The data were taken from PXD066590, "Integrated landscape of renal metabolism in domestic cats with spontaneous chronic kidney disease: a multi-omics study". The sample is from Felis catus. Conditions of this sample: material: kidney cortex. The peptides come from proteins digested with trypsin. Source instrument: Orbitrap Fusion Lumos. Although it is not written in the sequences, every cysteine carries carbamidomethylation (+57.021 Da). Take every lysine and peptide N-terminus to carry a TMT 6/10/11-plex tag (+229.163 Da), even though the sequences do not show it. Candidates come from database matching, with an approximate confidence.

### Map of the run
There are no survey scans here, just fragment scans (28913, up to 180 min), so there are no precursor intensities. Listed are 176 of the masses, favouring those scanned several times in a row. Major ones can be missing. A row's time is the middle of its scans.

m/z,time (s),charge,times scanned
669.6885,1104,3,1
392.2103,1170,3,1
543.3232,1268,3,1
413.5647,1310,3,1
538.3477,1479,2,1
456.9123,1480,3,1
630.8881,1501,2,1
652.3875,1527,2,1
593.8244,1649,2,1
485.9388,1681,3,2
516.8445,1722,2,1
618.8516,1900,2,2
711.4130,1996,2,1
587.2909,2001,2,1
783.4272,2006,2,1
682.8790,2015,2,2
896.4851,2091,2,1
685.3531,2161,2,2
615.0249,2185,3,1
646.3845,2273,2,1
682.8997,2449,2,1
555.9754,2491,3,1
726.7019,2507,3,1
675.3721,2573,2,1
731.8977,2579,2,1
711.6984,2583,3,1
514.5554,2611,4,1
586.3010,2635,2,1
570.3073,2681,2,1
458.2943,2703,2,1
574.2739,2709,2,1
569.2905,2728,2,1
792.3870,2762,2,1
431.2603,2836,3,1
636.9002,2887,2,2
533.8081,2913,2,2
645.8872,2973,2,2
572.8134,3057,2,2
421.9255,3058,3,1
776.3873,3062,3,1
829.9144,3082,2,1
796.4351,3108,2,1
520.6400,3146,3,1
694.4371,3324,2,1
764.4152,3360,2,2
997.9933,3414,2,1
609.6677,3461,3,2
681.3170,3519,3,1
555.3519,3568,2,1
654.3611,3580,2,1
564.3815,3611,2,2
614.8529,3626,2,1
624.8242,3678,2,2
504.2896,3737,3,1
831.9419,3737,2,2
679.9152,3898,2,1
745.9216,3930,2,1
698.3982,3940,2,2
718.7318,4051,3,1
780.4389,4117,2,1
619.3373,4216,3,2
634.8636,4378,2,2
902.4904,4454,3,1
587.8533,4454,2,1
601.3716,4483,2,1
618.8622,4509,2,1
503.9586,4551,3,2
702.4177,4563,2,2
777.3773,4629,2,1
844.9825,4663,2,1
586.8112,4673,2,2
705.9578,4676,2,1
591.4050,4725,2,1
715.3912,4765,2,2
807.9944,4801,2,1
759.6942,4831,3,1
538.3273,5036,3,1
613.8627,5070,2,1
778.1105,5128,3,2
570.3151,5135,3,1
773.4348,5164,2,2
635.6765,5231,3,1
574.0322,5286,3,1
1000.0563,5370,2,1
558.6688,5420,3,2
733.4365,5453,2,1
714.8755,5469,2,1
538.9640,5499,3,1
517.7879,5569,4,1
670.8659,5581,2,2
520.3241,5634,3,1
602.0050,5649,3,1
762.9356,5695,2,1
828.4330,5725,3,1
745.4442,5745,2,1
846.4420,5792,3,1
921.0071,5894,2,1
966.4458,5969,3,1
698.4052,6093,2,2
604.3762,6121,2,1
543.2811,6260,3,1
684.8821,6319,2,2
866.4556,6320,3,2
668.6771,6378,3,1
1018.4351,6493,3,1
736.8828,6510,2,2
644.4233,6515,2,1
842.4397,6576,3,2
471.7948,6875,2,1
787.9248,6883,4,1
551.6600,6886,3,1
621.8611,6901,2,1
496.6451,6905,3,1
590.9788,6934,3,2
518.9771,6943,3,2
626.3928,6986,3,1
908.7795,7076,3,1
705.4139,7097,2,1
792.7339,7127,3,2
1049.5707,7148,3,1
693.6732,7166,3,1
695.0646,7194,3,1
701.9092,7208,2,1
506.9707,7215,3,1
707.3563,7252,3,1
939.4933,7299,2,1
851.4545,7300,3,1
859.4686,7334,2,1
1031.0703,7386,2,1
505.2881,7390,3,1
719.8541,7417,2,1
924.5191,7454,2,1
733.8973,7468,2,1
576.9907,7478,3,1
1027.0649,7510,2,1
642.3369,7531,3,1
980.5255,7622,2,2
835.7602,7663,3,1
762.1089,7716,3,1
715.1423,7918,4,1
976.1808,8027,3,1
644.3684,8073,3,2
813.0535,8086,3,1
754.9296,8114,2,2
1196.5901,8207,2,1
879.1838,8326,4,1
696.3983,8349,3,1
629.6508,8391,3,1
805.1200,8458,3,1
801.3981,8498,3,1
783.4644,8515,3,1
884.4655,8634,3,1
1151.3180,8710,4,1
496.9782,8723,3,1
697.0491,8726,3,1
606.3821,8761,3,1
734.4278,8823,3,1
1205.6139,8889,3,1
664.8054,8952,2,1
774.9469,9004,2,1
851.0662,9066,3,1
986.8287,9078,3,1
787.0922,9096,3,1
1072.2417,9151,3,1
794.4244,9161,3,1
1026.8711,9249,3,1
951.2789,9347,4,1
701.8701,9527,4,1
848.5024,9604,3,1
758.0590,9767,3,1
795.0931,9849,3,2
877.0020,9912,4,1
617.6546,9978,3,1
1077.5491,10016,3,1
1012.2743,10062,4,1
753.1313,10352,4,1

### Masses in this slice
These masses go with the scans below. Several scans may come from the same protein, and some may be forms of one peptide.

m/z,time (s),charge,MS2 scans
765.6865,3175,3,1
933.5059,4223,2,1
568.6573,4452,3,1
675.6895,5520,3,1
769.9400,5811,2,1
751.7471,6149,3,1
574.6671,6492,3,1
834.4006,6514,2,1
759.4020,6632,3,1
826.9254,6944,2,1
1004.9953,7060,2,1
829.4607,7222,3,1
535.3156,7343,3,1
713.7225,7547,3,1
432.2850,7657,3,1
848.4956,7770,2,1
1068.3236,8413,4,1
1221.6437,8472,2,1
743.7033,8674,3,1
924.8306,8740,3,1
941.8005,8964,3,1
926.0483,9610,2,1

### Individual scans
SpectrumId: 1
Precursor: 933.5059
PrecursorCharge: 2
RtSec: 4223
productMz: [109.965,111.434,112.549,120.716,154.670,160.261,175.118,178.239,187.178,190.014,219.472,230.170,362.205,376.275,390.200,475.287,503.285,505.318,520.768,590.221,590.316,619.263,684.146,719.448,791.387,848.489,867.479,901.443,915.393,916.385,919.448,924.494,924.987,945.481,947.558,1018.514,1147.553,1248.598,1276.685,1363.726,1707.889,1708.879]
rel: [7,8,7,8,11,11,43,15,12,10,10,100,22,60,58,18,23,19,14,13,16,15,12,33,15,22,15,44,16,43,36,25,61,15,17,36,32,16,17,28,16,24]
Proposed sequence: CISSNQVETLEK
Chance of being right: 99%
Source protein: PROP1-like PPR domain-containing protein (LRPPRC, A0ABI7XU63)
Assignments: 376.275: y1 +K; 505.318: y2 +E; 719.448: y4 +TL; 848.489: y5 +E; 947.558: y6 +V; 1276.685: y9 +SNQ; 1363.726: y10 +S; 390.200: b1 +C; 503.285: b2 +I; 590.316: b3 +S; 791.387: b5 +SN; 919.448: b6 +Q; 1018.514: b7 +V; 1147.553: b8 +E; 1248.598: b9 +T; 901.443: b6-H2O; 362.205: a1; 475.287: a2; 924.494: p-H2O^2; 924.987: p-NH3^2; 230.170: tag ion

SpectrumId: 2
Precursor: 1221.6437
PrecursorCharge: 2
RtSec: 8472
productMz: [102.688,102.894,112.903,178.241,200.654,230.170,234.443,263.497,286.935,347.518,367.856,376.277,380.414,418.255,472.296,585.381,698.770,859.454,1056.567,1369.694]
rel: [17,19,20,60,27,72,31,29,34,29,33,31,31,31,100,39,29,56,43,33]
Proposed sequence: LEICNLTPDTLTSESYK
Chance of being right: 90%
Source protein: Calpain-2 catalytic subunit (CAPN2, A0ABI7WJN4)
Assignments: 376.277: y1 +K; 1056.567: y7; 1369.694: y10 +PDT; 472.296: b2 +LE; 585.381: b3 +I; 859.454: b5 +CN; 230.170: tag ion

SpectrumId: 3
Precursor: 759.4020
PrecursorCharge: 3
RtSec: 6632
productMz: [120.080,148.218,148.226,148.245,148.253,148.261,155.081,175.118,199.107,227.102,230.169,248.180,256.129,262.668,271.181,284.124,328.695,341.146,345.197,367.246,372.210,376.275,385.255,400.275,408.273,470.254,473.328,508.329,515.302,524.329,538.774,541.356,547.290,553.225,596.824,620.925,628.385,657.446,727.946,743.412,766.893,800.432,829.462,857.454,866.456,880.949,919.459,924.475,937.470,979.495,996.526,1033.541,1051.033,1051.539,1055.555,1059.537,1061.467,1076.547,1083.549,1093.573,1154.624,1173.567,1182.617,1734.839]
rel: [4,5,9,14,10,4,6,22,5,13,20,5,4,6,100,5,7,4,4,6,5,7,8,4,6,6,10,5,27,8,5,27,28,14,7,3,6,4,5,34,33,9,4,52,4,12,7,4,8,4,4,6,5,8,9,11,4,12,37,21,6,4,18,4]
Proposed sequence: GLDLN(+0.98)GGPEVPGGPEDPLRR via the M+1 peak
Chance of being right: 90%
Source protein: Anion exchange protein (SLC4A1, A0ABI7ZBZ1)
Assignments: 175.118: y1 +R; 541.356: y4 +PLR; 271.181: y4^2; 328.695: y5^2 +D; 470.254: y8^2 +GPE; 996.526: y9 +G; 1093.573: y10 +P; 547.290: y10^2; 596.824: y11^2 +V; 766.893: y15^2; 880.949: y17^2 +LN(+0.98); 400.275: b2 +GL; 515.302: b3 +D; 628.385: b4 +L; 743.412: b5 +N(+0.98); 800.432: b6 +G; 857.454: b7 +G; 1083.549: b9 +PE; 1182.617: b10 +V; 1734.839: b16; 1051.033: b19^2 +PLR; 524.329: y4-NH3; 262.668: y4-NH3^2; 979.495: y9-NH3; 1076.547: y10-NH3; 538.774: y10-NH3^2; 829.462: a7; 1055.555: a9; 1154.624: a10; 155.081: int(GP); 199.107: int(PE-CO); 227.102: int(PE); 284.124: int(GPE); 341.146: int(GGPE); 367.246: int(PLR); 553.225: int(PGGPED); 230.169: tag ion; 1051.539: b19^2 isotope

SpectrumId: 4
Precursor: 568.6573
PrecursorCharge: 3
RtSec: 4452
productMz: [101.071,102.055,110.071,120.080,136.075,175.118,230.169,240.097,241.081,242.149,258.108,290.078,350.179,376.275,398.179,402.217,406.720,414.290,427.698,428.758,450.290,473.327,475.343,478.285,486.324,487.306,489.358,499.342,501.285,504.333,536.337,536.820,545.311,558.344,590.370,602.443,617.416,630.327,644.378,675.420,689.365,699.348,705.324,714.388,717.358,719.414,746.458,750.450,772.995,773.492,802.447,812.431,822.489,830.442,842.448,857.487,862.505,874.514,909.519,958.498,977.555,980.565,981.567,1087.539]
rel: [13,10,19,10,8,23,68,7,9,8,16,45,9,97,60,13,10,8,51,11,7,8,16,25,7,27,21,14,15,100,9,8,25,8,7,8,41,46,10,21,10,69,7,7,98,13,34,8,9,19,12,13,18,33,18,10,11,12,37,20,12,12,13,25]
Proposed sequence: GDVESIQEIQK
Chance of being right: 99%
Source protein: PROP1-like PPR domain-containing protein (LRPPRC, A0ABI7XU63)
Assignments: 376.275: y1 +K; 504.333: y2 +Q; 617.416: y3 +I; 746.458: y4 +E; 874.514: y5 +Q; 402.217: b2 +GD; 501.285: b3 +V; 630.327: b4 +E; 717.358: b5 +S; 830.442: b6 +I; 958.498: b7 +Q; 1087.539: b8 +E; 486.324: y2-H2O; 487.306: y2-NH3; 857.487: y5-NH3; 428.758: y5-H2O^2; 699.348: b5-H2O; 812.431: b6-H2O; 689.365: a5; 802.447: a6; 240.097: int(QE-H2O); 242.149: int(IQ); 258.108: int(QE); 101.071: imm(Q); 102.055: imm(E); 230.169: tag ion

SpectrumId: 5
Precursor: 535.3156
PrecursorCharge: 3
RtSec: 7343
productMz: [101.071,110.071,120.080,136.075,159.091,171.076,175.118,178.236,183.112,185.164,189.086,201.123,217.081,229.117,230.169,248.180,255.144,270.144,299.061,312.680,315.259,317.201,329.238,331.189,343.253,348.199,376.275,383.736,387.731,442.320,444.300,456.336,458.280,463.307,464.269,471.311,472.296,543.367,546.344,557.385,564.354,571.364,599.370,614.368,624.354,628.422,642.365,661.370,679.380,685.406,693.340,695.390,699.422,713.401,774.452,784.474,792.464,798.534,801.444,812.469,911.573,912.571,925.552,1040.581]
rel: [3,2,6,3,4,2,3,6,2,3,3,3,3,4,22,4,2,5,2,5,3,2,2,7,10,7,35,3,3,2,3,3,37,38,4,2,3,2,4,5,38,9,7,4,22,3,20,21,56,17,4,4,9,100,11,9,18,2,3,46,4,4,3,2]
Proposed sequence: LDPSAVLDTSK
Chance of being right: 99%
Source protein: PROP1-like PPR domain-containing protein (LRPPRC, A0ABI7XU63)
Assignments: 376.275: y1 +K; 463.307: y2 +S; 564.354: y3 +T; 679.380: y4 +D; 792.464: y5 +L; 343.253: b1 +L; 458.280: b2 +D; 642.365: b4 +PS; 713.401: b5 +A; 812.469: b6 +V; 925.552: b7 +L; 1040.581: b8 +D; 546.344: y3-H2O; 661.370: y4-H2O; 331.189: y4-H2O^2; 774.452: y5-H2O; 387.731: y5-H2O^2; 624.354: b4-H2O; 695.390: b5-H2O; 315.259: a1; 614.368: a4; 685.406: a5; 784.474: a6; 171.076: int(TS-H2O); 189.086: int(TS); 201.123: int(LD-CO); 217.081: int(DT); 229.117: int(LD); 230.169: tag ion

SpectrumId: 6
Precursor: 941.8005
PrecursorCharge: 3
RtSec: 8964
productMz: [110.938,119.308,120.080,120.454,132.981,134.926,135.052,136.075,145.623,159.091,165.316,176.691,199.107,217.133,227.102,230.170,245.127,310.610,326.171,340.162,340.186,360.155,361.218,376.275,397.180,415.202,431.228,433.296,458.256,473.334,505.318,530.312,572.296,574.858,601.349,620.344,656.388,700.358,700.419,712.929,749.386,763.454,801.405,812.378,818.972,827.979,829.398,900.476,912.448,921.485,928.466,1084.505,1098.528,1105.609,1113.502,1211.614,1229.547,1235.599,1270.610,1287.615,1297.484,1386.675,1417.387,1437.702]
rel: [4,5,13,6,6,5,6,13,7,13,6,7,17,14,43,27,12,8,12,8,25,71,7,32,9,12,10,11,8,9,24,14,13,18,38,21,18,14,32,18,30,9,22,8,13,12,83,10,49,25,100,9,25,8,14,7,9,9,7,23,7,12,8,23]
Proposed sequence: NNNQEVPFDVPELWYEDEK
Chance of being right: 99%
Source protein: PROP1-like PPR domain-containing protein (LRPPRC, A0ABI7XU63)
Assignments: 376.275: y1 +K; 505.318: y2 +E; 620.344: y3 +D; 749.386: y4 +E; 912.448: y5 +Y; 1098.528: y6 +W; 1211.614: y7 +L; 1437.702: y9 +PE; 458.256: b2 +NN; 572.296: b3 +N; 700.358: b4 +Q; 829.398: b5 +E; 928.466: b6 +V; 1287.615: b9 +PFD; 1386.675: b10 +V; 812.378: b5-NH3; 801.405: a5; 900.476: a6; 199.107: int(PE-CO); 217.133: int(PF-CO); 227.102: int(PE); 245.127: int(PF); 326.171: int(EVP); 340.186: int(PEL); 360.155: int(PFD); 120.080: imm(F); 136.075: imm(Y); 159.091: imm(W); 230.170: tag ion

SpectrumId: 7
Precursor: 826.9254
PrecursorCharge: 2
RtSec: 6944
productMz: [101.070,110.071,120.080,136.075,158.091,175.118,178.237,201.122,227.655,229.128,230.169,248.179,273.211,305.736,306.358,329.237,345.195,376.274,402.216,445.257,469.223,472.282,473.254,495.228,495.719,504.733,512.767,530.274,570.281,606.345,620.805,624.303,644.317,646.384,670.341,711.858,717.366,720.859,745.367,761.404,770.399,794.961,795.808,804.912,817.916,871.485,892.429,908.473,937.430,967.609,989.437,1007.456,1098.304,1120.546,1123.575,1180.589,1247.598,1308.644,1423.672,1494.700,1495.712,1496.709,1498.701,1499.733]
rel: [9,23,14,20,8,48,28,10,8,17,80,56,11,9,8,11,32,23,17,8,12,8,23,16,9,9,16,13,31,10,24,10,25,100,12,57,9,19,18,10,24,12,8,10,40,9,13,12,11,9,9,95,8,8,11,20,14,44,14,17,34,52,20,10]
Proposed sequence: DGAGNTFDLSSLAR
Chance of being right: 99%
Source protein: Insulin like growth factor 2 receptor (IGF2R, A0ABI7ZK70)
Assignments: 175.118: y1 +R; 646.384: y6; 761.404: y7 +D; 908.473: y8 +F; 1123.575: y10 +NT; 1180.589: y11 +G; 1308.644: y13 +GA; 345.195: b1 +D; 402.216: b2 +G; 473.254: b3 +A; 530.274: b4 +G; 644.317: b5 +N; 745.367: b6 +T; 892.429: b7 +F; 1007.456: b8 +D; 1120.546: b9 +L; 158.091: y1-NH3; 229.128: y2-NH3; 445.257: a3; 717.366: a6; 817.916: p-H2O^2; 201.122: int(LS); 120.080: imm(F); 230.169: tag ion

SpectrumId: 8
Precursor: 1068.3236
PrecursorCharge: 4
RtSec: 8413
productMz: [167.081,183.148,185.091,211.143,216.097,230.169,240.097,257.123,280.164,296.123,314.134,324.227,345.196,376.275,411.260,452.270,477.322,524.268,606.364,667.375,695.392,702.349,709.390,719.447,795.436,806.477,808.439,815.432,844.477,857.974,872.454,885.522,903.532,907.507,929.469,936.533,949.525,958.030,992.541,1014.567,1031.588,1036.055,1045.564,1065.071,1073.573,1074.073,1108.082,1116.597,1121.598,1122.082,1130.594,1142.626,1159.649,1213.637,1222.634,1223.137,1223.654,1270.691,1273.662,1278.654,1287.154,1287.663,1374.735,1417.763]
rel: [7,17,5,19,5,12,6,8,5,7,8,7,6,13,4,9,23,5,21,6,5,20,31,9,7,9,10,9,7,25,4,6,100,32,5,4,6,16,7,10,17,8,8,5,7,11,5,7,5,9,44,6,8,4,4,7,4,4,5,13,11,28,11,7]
Proposed sequence: DLEDLGGMKPTVVTSSGNPSEPLLSQQQPSLETK
Chance of being right: 99%
Source protein: Anion exchange protein (SLC4A1, A0ABI7ZBZ1)
Assignments: 376.275: y1 +K; 477.322: y2 +T; 606.364: y3 +E; 719.447: y4 +L; 806.477: y5 +S; 903.532: y6 +P; 452.270: y6^2; 1031.588: y7 +Q; 1159.649: y8 +Q; 1374.735: y10 +SQ; 345.196: b1 +D; 702.349: b4 +LED; 815.432: b5 +L; 872.454: b6 +G; 929.469: b7 +G; 1417.763: b9 +MK; 709.390: b9^2; 808.439: b11^2 +PT; 857.974: b12^2 +V; 907.507: b13^2 +V; 958.030: b14^2 +T; 1073.573: b17^2 +SSG; 1130.594: b18^2 +N; 1222.634: b20^2 +PS; 1287.154: b21^2 +E; 885.522: y6-H2O; 1014.567: y7-NH3; 1142.626: y8-NH3; 949.525: b14-NH3^2; 992.541: b15-H2O^2; 1036.055: b16-H2O^2; 1121.598: b18-H2O^2; 1122.082: b18-NH3^2; 1213.637: b20-H2O^2; 167.081: int(PS-H2O); 183.148: int(PL-CO); 185.091: int(PS); 211.143: int(PL); 216.097: int(SQ); 257.123: int(QQ); 296.123: int(PSE-H2O); 314.134: int(PSE); 324.227: int(PLL); 411.260: int(PLLS); 524.268: int(PSEPL); 667.375: int(PLLSQQ); 230.169: tag ion; 1074.073: b17^2 isotope; 1223.137: b20^2 isotope; 1287.663: b21^2 isotope

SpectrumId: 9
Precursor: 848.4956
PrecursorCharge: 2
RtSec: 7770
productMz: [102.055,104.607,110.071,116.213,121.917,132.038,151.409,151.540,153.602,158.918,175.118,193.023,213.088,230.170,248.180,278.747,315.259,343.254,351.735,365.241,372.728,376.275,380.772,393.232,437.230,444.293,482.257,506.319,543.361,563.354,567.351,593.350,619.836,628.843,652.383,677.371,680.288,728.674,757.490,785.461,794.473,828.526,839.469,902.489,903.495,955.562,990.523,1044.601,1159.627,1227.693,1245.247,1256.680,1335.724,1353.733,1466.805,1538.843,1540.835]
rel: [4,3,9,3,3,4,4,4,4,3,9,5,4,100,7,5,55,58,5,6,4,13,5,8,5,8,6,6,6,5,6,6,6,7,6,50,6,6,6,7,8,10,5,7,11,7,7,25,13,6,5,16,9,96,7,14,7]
Proposed sequence: IPPDSEATLVLVGR
Chance of being right: 99%
Source protein: Anion exchange protein (SLC4A1, A0ABI7ZBZ1)
Assignments: 175.118: y1 +R; 444.293: y4 +LVG; 543.361: y5 +V; 757.490: y7 +TL; 828.526: y8 +A; 1044.601: y10 +SE; 1159.627: y11 +D; 1256.680: y12 +P; 628.843: y12^2; 1353.733: y13 +P; 677.371: y13^2; 343.254: b1 +I; 652.383: b4 +PPD; 619.836: y12-H2O^2; 1335.724: y13-H2O; 315.259: a1; 213.088: int(PD); 102.055: imm(E); 230.170: tag ion

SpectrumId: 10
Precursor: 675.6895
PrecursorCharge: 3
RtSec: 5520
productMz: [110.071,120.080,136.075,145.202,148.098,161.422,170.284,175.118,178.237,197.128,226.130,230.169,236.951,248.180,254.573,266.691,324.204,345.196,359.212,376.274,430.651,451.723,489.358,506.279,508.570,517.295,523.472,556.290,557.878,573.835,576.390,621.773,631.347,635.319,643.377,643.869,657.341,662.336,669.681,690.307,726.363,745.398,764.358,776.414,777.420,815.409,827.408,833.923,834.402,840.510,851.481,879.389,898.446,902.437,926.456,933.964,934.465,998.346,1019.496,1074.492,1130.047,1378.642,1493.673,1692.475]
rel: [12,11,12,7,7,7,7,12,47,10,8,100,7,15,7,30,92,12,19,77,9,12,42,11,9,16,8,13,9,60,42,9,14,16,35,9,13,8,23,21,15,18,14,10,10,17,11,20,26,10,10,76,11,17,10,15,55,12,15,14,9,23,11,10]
Proposed sequence: EFEEDLTGIDDRK
Chance of being right: 99%
Source protein: Cytosolic fatty-acid binding proteins domain-containing protein (RBP1, A0ABI7XRT8)
Assignments: 376.274: y1 +K; 266.691: y2^2 +R; 324.204: y3^2 +D; 517.295: y7^2; 573.835: y8^2 +L; 631.347: y9^2 +D; 833.923: y12^2 +FEE; 359.212: b1 +E; 506.279: b2 +F; 635.319: b3 +E; 764.358: b4 +E; 879.389: b5 +D; 1378.642: b10; 1493.673: b11 +D; 745.398: y4-NH3; 669.681: p-H2O^3; 120.080: imm(F); 230.169: tag ion

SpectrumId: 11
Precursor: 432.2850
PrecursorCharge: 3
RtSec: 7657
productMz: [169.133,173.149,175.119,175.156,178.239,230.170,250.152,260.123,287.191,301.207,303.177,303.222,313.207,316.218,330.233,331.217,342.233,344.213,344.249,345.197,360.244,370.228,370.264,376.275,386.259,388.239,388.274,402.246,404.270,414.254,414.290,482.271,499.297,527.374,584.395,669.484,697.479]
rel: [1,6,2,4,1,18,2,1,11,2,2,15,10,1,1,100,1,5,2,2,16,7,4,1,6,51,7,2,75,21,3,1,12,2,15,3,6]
Proposed sequence: ALLGLVPVQR
Chance of being right: 90%
Source protein: Anion exchange protein (SLC4A1, A0ABI7ZBZ1)
Assignments: 175.119: y1 +R; 303.177: y2 +Q; 402.246: y3 +V; 499.297: y4 +P; 250.152: y4^2; 301.207: b1 +A; 414.290: b2 +L; 527.374: b3 +L; 584.395: b4 +G; 697.479: b5 +L; 482.271: y4-NH3; 669.484: a5; 230.170: tag ion

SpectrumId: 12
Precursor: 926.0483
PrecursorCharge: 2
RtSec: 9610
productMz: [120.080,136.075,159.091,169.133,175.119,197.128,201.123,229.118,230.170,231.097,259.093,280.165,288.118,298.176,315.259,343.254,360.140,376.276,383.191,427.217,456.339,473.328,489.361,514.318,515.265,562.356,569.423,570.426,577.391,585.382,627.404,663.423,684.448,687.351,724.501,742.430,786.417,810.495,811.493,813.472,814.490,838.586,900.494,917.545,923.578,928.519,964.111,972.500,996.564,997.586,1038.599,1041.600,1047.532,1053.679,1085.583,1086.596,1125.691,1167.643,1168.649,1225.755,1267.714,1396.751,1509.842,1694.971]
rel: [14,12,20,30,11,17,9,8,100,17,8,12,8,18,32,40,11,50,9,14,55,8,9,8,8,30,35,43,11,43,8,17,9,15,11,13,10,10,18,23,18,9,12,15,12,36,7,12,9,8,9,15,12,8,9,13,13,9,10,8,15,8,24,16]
Proposed sequence: ILEVEDLFSSLK
Chance of being right: 99%
Source protein: Protein PALS1 (PALS1, A0ABI8AA53)
Assignments: 376.276: y1 +K; 489.361: y2 +L; 663.423: y4 +SS; 810.495: y5 +F; 923.578: y6 +L; 1038.599: y7 +D; 1167.643: y8 +E; 343.254: b1 +I; 456.339: b2 +L; 585.382: b3 +E; 684.448: b4 +V; 928.519: b6 +ED; 1041.600: b7 +L; 315.259: a1; 120.080: imm(F); 230.170: tag ion; 1168.649: y8 isotope

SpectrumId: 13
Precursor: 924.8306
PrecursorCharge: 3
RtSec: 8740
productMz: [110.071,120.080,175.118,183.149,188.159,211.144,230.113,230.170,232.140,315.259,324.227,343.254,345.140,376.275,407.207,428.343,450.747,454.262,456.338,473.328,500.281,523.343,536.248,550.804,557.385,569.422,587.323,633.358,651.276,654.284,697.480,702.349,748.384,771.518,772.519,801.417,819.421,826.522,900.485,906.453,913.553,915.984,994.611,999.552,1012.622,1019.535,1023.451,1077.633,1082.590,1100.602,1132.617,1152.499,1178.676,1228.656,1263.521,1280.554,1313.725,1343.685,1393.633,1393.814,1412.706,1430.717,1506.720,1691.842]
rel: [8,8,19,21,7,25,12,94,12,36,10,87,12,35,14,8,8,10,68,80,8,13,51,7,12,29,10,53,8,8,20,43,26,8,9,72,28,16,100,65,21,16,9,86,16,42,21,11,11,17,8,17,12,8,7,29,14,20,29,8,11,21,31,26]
Proposed sequence: IEDDVVVTQDSPLILSADCPK
Chance of being right: 99%
Source protein: Aminopeptidase P N-terminal domain-containing protein (XPNPEP3, A0ABI8ACG2)
Assignments: 376.275: y1 +K; 473.328: y2 +P; 633.358: y3 +C; 748.384: y4 +D; 819.421: y5 +A; 906.453: y6 +S; 1019.535: y7 +L; 1132.617: y8 +I; 343.254: b1 +I; 587.323: b3 +ED; 702.349: b4 +D; 801.417: b5 +V; 900.485: b6 +V; 999.552: b7 +V; 1100.602: b8 +T; 1228.656: b9 +Q; 1343.685: b10 +D; 1430.717: b11 +S; 1082.590: b8-H2O; 1412.706: b11-H2O; 315.259: a1; 183.149: int(PL-CO); 211.144: int(PL); 230.113: int(TQ); 324.227: int(PLI); 345.140: int(TQD); 230.170: tag ion
Probable second peptide in the scan: LLIQESVWDETMR (2+, m/z 924.99): 175.118: y1; 407.207: y3; 456.338: b2; 536.248: y4; 569.422: b3; 651.276: y5; 697.480: b4; 826.522: b5; 913.553: b6; 1012.622: b7; 1023.451: y8; 1152.499: y9; 1280.554: y10; 1313.725: b9; 1393.633: y11; 1506.720: y12

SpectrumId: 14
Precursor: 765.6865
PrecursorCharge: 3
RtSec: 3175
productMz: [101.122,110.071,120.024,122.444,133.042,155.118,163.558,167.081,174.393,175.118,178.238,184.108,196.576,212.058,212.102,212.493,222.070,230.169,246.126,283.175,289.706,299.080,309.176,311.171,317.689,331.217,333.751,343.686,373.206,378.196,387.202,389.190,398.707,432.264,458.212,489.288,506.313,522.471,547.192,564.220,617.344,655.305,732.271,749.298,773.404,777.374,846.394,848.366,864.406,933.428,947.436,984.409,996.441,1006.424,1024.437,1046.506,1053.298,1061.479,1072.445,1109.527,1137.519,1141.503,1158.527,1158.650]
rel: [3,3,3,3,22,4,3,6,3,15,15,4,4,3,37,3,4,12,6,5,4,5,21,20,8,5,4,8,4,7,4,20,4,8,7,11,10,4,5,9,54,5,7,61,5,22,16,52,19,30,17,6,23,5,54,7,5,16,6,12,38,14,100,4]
Proposed sequence: TTGQCSCLPNVVGQNCDR
Chance of being right: 99%
Source protein: Laminin subunit beta 1 (LAMB1, A0ABI7X5Y1)
Assignments: 175.118: y1 +R; 564.220: y4 +NCD; 749.298: y6 +GQ; 848.366: y7 +V; 947.436: y8 +V; 1061.479: y9 +N; 1158.527: y10 +P; 331.217: b1 +T; 432.264: b2 +T; 489.288: b3 +G; 617.344: b4 +Q; 777.374: b5 +C; 864.406: b6 +S; 1024.437: b7 +C; 1137.519: b8 +L; 547.192: y4-NH3; 732.271: y6-NH3; 1141.503: y10-NH3; 846.394: b6-H2O; 1006.424: b7-H2O; 996.441: a7; 1109.527: a8; 184.108: int(PN-CO); 212.102: int(PN); 311.171: int(PNV); 133.042: imm(C(cam)); 230.169: tag ion

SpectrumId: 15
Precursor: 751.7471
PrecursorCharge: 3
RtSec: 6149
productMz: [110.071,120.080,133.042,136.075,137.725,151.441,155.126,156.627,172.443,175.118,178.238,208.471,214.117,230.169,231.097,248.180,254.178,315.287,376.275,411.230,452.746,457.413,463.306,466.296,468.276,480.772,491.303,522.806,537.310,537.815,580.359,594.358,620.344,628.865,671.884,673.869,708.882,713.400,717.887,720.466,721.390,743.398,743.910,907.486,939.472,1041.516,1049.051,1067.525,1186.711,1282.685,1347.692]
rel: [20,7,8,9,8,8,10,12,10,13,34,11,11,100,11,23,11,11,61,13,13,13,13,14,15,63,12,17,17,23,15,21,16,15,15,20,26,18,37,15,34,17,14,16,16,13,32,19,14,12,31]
Proposed sequence: EKEDLLCSVTEDK
Chance of being right: 99%
Source protein: Insulin like growth factor 2 receptor (IGF2R, A0ABI7ZK70)
Assignments: 376.275: y1 +K; 491.303: y2 +D; 620.344: y3 +E; 721.390: y4 +T; 907.486: y6 +SV; 1067.525: y7 +C; 480.772: b4^2; 537.310: b5^2 +L; 1186.711: b6 +L; 673.869: b7^2 +C; 939.472: b12^2; 708.882: b8-NH3^2; 133.042: imm(C(cam)); 230.169: tag ion

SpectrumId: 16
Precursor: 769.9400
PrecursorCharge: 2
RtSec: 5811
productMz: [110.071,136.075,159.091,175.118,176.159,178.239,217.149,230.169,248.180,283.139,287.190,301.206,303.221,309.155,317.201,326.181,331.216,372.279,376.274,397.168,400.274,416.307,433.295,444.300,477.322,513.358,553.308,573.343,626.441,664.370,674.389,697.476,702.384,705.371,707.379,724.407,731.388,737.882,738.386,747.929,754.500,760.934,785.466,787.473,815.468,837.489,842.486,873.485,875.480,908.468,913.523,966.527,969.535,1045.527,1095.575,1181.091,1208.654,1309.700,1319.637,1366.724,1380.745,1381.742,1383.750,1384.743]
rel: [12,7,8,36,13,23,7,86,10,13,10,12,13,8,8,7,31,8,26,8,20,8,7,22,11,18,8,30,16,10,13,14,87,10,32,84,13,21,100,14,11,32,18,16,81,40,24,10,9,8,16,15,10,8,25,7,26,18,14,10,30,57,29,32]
Proposed sequence: TLEEIPGPGQLR
Chance of being right: 99%
Source protein: Cytochrome P450 family 27 subfamily A member 1 (CYP27A1, A0ABI7YXW6)
Assignments: 175.118: y1 +R; 724.407: y7; 837.489: y8 +I; 966.527: y9 +E; 1095.575: y10 +E; 1208.654: y11 +L; 331.216: b1 +T; 444.300: b2 +L; 573.343: b3 +E; 702.384: b4 +E; 815.468: b5 +I; 969.535: b7 +PG; 553.308: y5-NH3; 707.379: y7-NH3; 303.221: a1; 416.307: a2; 674.389: a4; 787.473: a5; 760.934: p-H2O^2; 283.139: int(PGQ); 309.155: int(PGPG); 230.169: tag ion

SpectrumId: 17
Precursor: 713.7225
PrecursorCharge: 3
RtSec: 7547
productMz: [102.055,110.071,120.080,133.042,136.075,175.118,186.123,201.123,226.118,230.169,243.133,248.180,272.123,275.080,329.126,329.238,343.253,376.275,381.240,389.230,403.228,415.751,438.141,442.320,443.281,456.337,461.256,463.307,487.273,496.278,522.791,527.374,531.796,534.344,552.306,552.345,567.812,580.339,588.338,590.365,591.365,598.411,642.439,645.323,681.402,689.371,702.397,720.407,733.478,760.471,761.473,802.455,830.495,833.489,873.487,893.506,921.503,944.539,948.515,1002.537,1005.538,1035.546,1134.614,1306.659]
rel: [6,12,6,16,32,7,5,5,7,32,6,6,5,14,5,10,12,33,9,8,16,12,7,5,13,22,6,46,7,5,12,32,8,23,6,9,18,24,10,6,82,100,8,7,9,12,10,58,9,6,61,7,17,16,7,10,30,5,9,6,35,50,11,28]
Proposed sequence: LIAAYCNVGDIEGASK
Chance of being right: 99%
Source protein: PROP1-like PPR domain-containing protein (LRPPRC, A0ABI7XU63)
Assignments: 376.275: y1 +K; 463.307: y2 +S; 534.344: y3 +A; 591.365: y4 +G; 720.407: y5 +E; 833.489: y6 +I; 948.515: y7 +D; 1005.538: y8 +G; 343.253: b1 +L; 456.337: b2 +I; 527.374: b3 +A; 598.411: b4 +A; 761.473: b5 +Y; 921.503: b6 +C; 1035.546: b7 +N; 1134.614: b8 +V; 1306.659: b10 +GD; 702.397: y5-H2O; 733.478: a5; 893.506: a6; 243.133: int(IE); 272.123: int(VGD); 275.080: int(CN); 438.141: int(YCN); 102.055: imm(E); 133.042: imm(C(cam)); 136.075: imm(Y); 230.169: tag ion

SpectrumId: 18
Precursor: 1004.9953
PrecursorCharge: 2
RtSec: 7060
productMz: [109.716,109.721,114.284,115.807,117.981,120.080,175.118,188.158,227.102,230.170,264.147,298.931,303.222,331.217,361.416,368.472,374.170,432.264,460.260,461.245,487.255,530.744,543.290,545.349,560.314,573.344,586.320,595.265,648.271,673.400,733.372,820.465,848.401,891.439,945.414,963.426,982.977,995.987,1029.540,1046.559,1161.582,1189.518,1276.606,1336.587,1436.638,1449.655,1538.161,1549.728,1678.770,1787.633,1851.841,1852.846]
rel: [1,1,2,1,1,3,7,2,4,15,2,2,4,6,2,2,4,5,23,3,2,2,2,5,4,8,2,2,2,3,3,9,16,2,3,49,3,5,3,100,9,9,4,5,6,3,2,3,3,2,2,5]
Proposed sequence: TEICDDPEFIVGGATR
Chance of being right: 99%
Source protein: Calpain-2 catalytic subunit (CAPN2, A0ABI7WJN4)
Assignments: 175.118: y1 +R; 461.245: y5; 560.314: y6 +V; 673.400: y7 +I; 820.465: y8 +F; 1046.559: y10 +PE; 1161.582: y11 +D; 1276.606: y12 +D; 1436.638: y13 +C; 1549.728: y14 +I; 1678.770: y15 +E; 331.217: b1 +T; 460.260: b2 +E; 573.344: b3 +I; 733.372: b4 +C; 848.401: b5 +D; 963.426: b6 +D; 1189.518: b8 +PE; 1336.587: b9 +F; 543.290: y6-NH3; 1029.540: y10-NH3; 945.414: b6-H2O; 303.222: a1; 432.264: a2; 545.349: a3; 995.987: p-H2O^2; 227.102: int(PE); 374.170: int(PEF); 487.255: int(PEFI); 586.320: int(PEFIV); 120.080: imm(F); 230.170: tag ion

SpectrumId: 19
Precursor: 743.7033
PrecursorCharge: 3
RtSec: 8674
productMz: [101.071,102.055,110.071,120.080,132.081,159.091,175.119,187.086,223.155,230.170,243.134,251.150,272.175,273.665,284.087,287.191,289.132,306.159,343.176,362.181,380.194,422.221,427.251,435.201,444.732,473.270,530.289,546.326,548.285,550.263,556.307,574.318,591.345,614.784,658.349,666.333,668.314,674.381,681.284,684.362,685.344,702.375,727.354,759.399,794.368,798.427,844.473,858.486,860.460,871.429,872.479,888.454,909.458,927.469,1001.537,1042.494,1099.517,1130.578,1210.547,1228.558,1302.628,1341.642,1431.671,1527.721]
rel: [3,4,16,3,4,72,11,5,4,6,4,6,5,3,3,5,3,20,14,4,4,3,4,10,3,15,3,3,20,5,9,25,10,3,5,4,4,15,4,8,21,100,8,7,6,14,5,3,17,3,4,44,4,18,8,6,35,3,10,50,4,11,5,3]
Proposed sequence: GWTQWIEGDELHLEMR
Chance of being right: 99%
Source protein: Cytosolic fatty-acid binding proteins domain-containing protein (RBP1, A0ABI7XRT8)
Assignments: 175.119: y1 +R; 306.159: y2 +M; 435.201: y3 +E; 548.285: y4 +L; 685.344: y5 +H; 343.176: y5^2; 798.427: y6 +L; 927.469: y7 +E; 1042.494: y8 +D; 1099.517: y9 +G; 550.263: y9^2; 1228.558: y10 +E; 614.784: y10^2; 1341.642: y11 +I; 1527.721: y12 +W; 287.191: b1 +G; 473.270: b2 +W; 574.318: b3 +T; 702.375: b4 +Q; 888.454: b5 +W; 1001.537: b6 +I; 1130.578: b7 +E; 1302.628: b9 +GD; 1431.671: b10 +E; 289.132: y2-NH3; 668.314: y5-NH3; 909.458: y7-H2O; 1210.547: y10-H2O; 556.307: b3-H2O; 684.362: b4-H2O; 871.429: b5-NH3; 546.326: a3; 674.381: a4; 860.460: a5; 223.155: int(LH-CO); 243.134: int(IE); 251.150: int(LH); 362.181: int(ELH-H2O); 380.194: int(ELH); 101.071: imm(Q); 102.055: imm(E); 110.071: imm(H); 159.091: imm(W); 230.170: tag ion

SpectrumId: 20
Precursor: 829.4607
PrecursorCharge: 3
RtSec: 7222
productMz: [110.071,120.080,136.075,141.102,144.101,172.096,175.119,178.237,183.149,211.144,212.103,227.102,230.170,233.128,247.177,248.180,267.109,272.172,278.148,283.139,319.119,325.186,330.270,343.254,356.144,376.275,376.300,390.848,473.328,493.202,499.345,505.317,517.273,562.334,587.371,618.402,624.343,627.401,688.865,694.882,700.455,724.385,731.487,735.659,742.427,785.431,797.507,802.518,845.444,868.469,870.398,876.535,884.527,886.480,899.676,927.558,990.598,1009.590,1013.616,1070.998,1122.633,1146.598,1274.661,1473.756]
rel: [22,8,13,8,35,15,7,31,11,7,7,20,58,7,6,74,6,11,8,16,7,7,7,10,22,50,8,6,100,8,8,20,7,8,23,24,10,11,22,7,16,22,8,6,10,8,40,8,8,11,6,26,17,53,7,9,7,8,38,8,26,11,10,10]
Proposed sequence: VGIQDSGPYQAQPNAILEK
Chance of being right: 99%
Source protein: Ceramide synthase 5 (CERS5, A0ABI8AAZ7)
Assignments: 376.275: y1 +K; 505.317: y2 +E; 618.402: y3 +L; 731.487: y4 +I; 802.518: y5 +A; 1013.616: y7 +PN; 499.345: b3 +VGI; 627.401: b4 +Q; 742.427: b5 +D; 886.480: b7 +SG; 1146.598: b9 +PY; 1274.661: b10 +Q; 1473.756: b12 +AQ; 562.334: y8-H2O^2; 868.469: b7-H2O; 283.139: int(PNA); 136.075: imm(Y); 230.170: tag ion

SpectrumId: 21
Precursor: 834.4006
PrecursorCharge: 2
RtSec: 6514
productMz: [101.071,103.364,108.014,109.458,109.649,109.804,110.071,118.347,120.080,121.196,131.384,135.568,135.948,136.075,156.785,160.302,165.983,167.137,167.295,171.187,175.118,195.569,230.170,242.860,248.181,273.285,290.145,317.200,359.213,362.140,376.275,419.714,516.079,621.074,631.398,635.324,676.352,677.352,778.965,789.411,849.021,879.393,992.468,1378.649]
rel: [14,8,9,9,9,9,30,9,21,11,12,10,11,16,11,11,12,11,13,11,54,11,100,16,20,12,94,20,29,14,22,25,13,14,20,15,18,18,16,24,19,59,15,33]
Against scan 10, this peptide measures about 357.26 Da lighter. Shared peaks include scan 10's b1, b3, b5 and b10.
Proposed sequence: EFEEDLTGIDDR
Chance of being right: 99%
Source protein: Cytosolic fatty-acid binding proteins domain-containing protein (RBP1, A0ABI7XRT8)
Assignments: 175.118: y1 +R; 290.145: y2 +D; 789.411: y7; 359.213: b1 +E; 635.324: b3 +FE; 879.393: b5 +ED; 992.468: b6 +L; 1378.649: b10; 120.080: imm(F); 230.170: tag ion

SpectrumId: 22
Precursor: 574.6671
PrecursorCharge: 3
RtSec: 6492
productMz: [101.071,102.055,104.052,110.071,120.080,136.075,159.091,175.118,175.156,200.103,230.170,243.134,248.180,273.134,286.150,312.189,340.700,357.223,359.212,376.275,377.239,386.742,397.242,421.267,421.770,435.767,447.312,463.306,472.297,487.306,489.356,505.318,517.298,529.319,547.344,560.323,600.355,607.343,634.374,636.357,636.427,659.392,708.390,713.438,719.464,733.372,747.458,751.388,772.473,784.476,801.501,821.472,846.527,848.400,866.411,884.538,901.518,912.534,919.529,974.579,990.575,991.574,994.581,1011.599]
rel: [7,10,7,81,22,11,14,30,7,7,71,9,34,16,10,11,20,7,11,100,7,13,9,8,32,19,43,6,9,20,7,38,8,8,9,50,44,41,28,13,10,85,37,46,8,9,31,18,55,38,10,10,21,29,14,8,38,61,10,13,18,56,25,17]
Proposed sequence: TASAVIELTCAK
Chance of being right: 99%
Source protein: Insulin like growth factor 2 receptor (IGF2R, A0ABI7ZK70)
Assignments: 376.275: y1 +K; 447.312: y2 +A; 607.343: y3 +C; 708.390: y4 +T; 821.472: y5 +L; 560.323: b4; 659.392: b5 +V; 772.473: b6 +I; 901.518: b7 +E; 102.055: imm(E); 230.170: tag ion

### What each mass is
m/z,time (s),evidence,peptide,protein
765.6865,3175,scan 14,TTGQCSCLPNVVGQNCDR,LAMB1
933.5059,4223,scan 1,CISSNQVETLEK,LRPPRC
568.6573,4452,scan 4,GDVESIQEIQK,LRPPRC
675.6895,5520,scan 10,EFEEDLTGIDDRK,RBP1
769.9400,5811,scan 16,TLEEIPGPGQLR,CYP27A1
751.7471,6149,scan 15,EKEDLLCSVTEDK,IGF2R
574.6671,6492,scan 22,TASAVIELTCAK,IGF2R
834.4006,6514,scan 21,EFEEDLTGIDDR,RBP1
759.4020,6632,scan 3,GLDLN(+0.98)GGPEVPGGPEDPLRR via the M+1 peak,SLC4A1
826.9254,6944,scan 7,DGAGNTFDLSSLAR,IGF2R
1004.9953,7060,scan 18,TEICDDPEFIVGGATR,CAPN2
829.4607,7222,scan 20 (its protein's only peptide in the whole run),VGIQDSGPYQAQPNAILEK,CERS5 (rests on one peptide)
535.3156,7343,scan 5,LDPSAVLDTSK,LRPPRC
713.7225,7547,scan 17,LIAAYCNVGDIEGASK,LRPPRC
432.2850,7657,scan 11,ALLGLVPVQR,SLC4A1
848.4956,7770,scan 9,IPPDSEATLVLVGR,SLC4A1
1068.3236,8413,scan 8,DLEDLGGMKPTVVTSSGNPSEPLLSQQQPSLETK,SLC4A1
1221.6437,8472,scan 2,LEICNLTPDTLTSESYK,CAPN2
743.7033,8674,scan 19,GWTQWIEGDELHLEMR,RBP1
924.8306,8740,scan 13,IEDDVVVTQDSPLILSADCPK,XPNPEP3
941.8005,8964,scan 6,NNNQEVPFDVPELWYEDEK,LRPPRC
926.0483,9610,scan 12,ILEVEDLFSSLK,PALS1

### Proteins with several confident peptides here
- Scans 1, 4, 5, 6 and 17: 5 peptides of PROP1-like PPR domain-containing protein (LRPPRC, A0ABI7XU63). These scans cover residues 203-218, 750-760, 940-951, 1012-1030 and 1163-1173 of its 1404 residues.
- Scans 2 and 18: 2 peptides of Calpain-2 catalytic subunit (CAPN2, A0ABI7WJN4). These scans cover residues 79-94 and 338-354 of its 804 residues.
- Scans 3, 8, 9 and 11: 4 peptides of Anion exchange protein (SLC4A1, A0ABI7ZBZ1). These scans cover residues 202-235, 257-270, 375-384 and 403-422 of its 960 residues.
- Scans 7, 15 and 22: 3 peptides of Insulin like growth factor 2 receptor (IGF2R, A0ABI7ZK70). These scans cover residues 473-485, 1377-1390 and 2091-2102 of its 2587 residues.
- Scans 10, 19 and 21: 3 peptides of Cytosolic fatty-acid binding proteins domain-containing protein (RBP1, A0ABI7XRT8). These scans cover residues 70-82 and 106-121 of its 135 residues.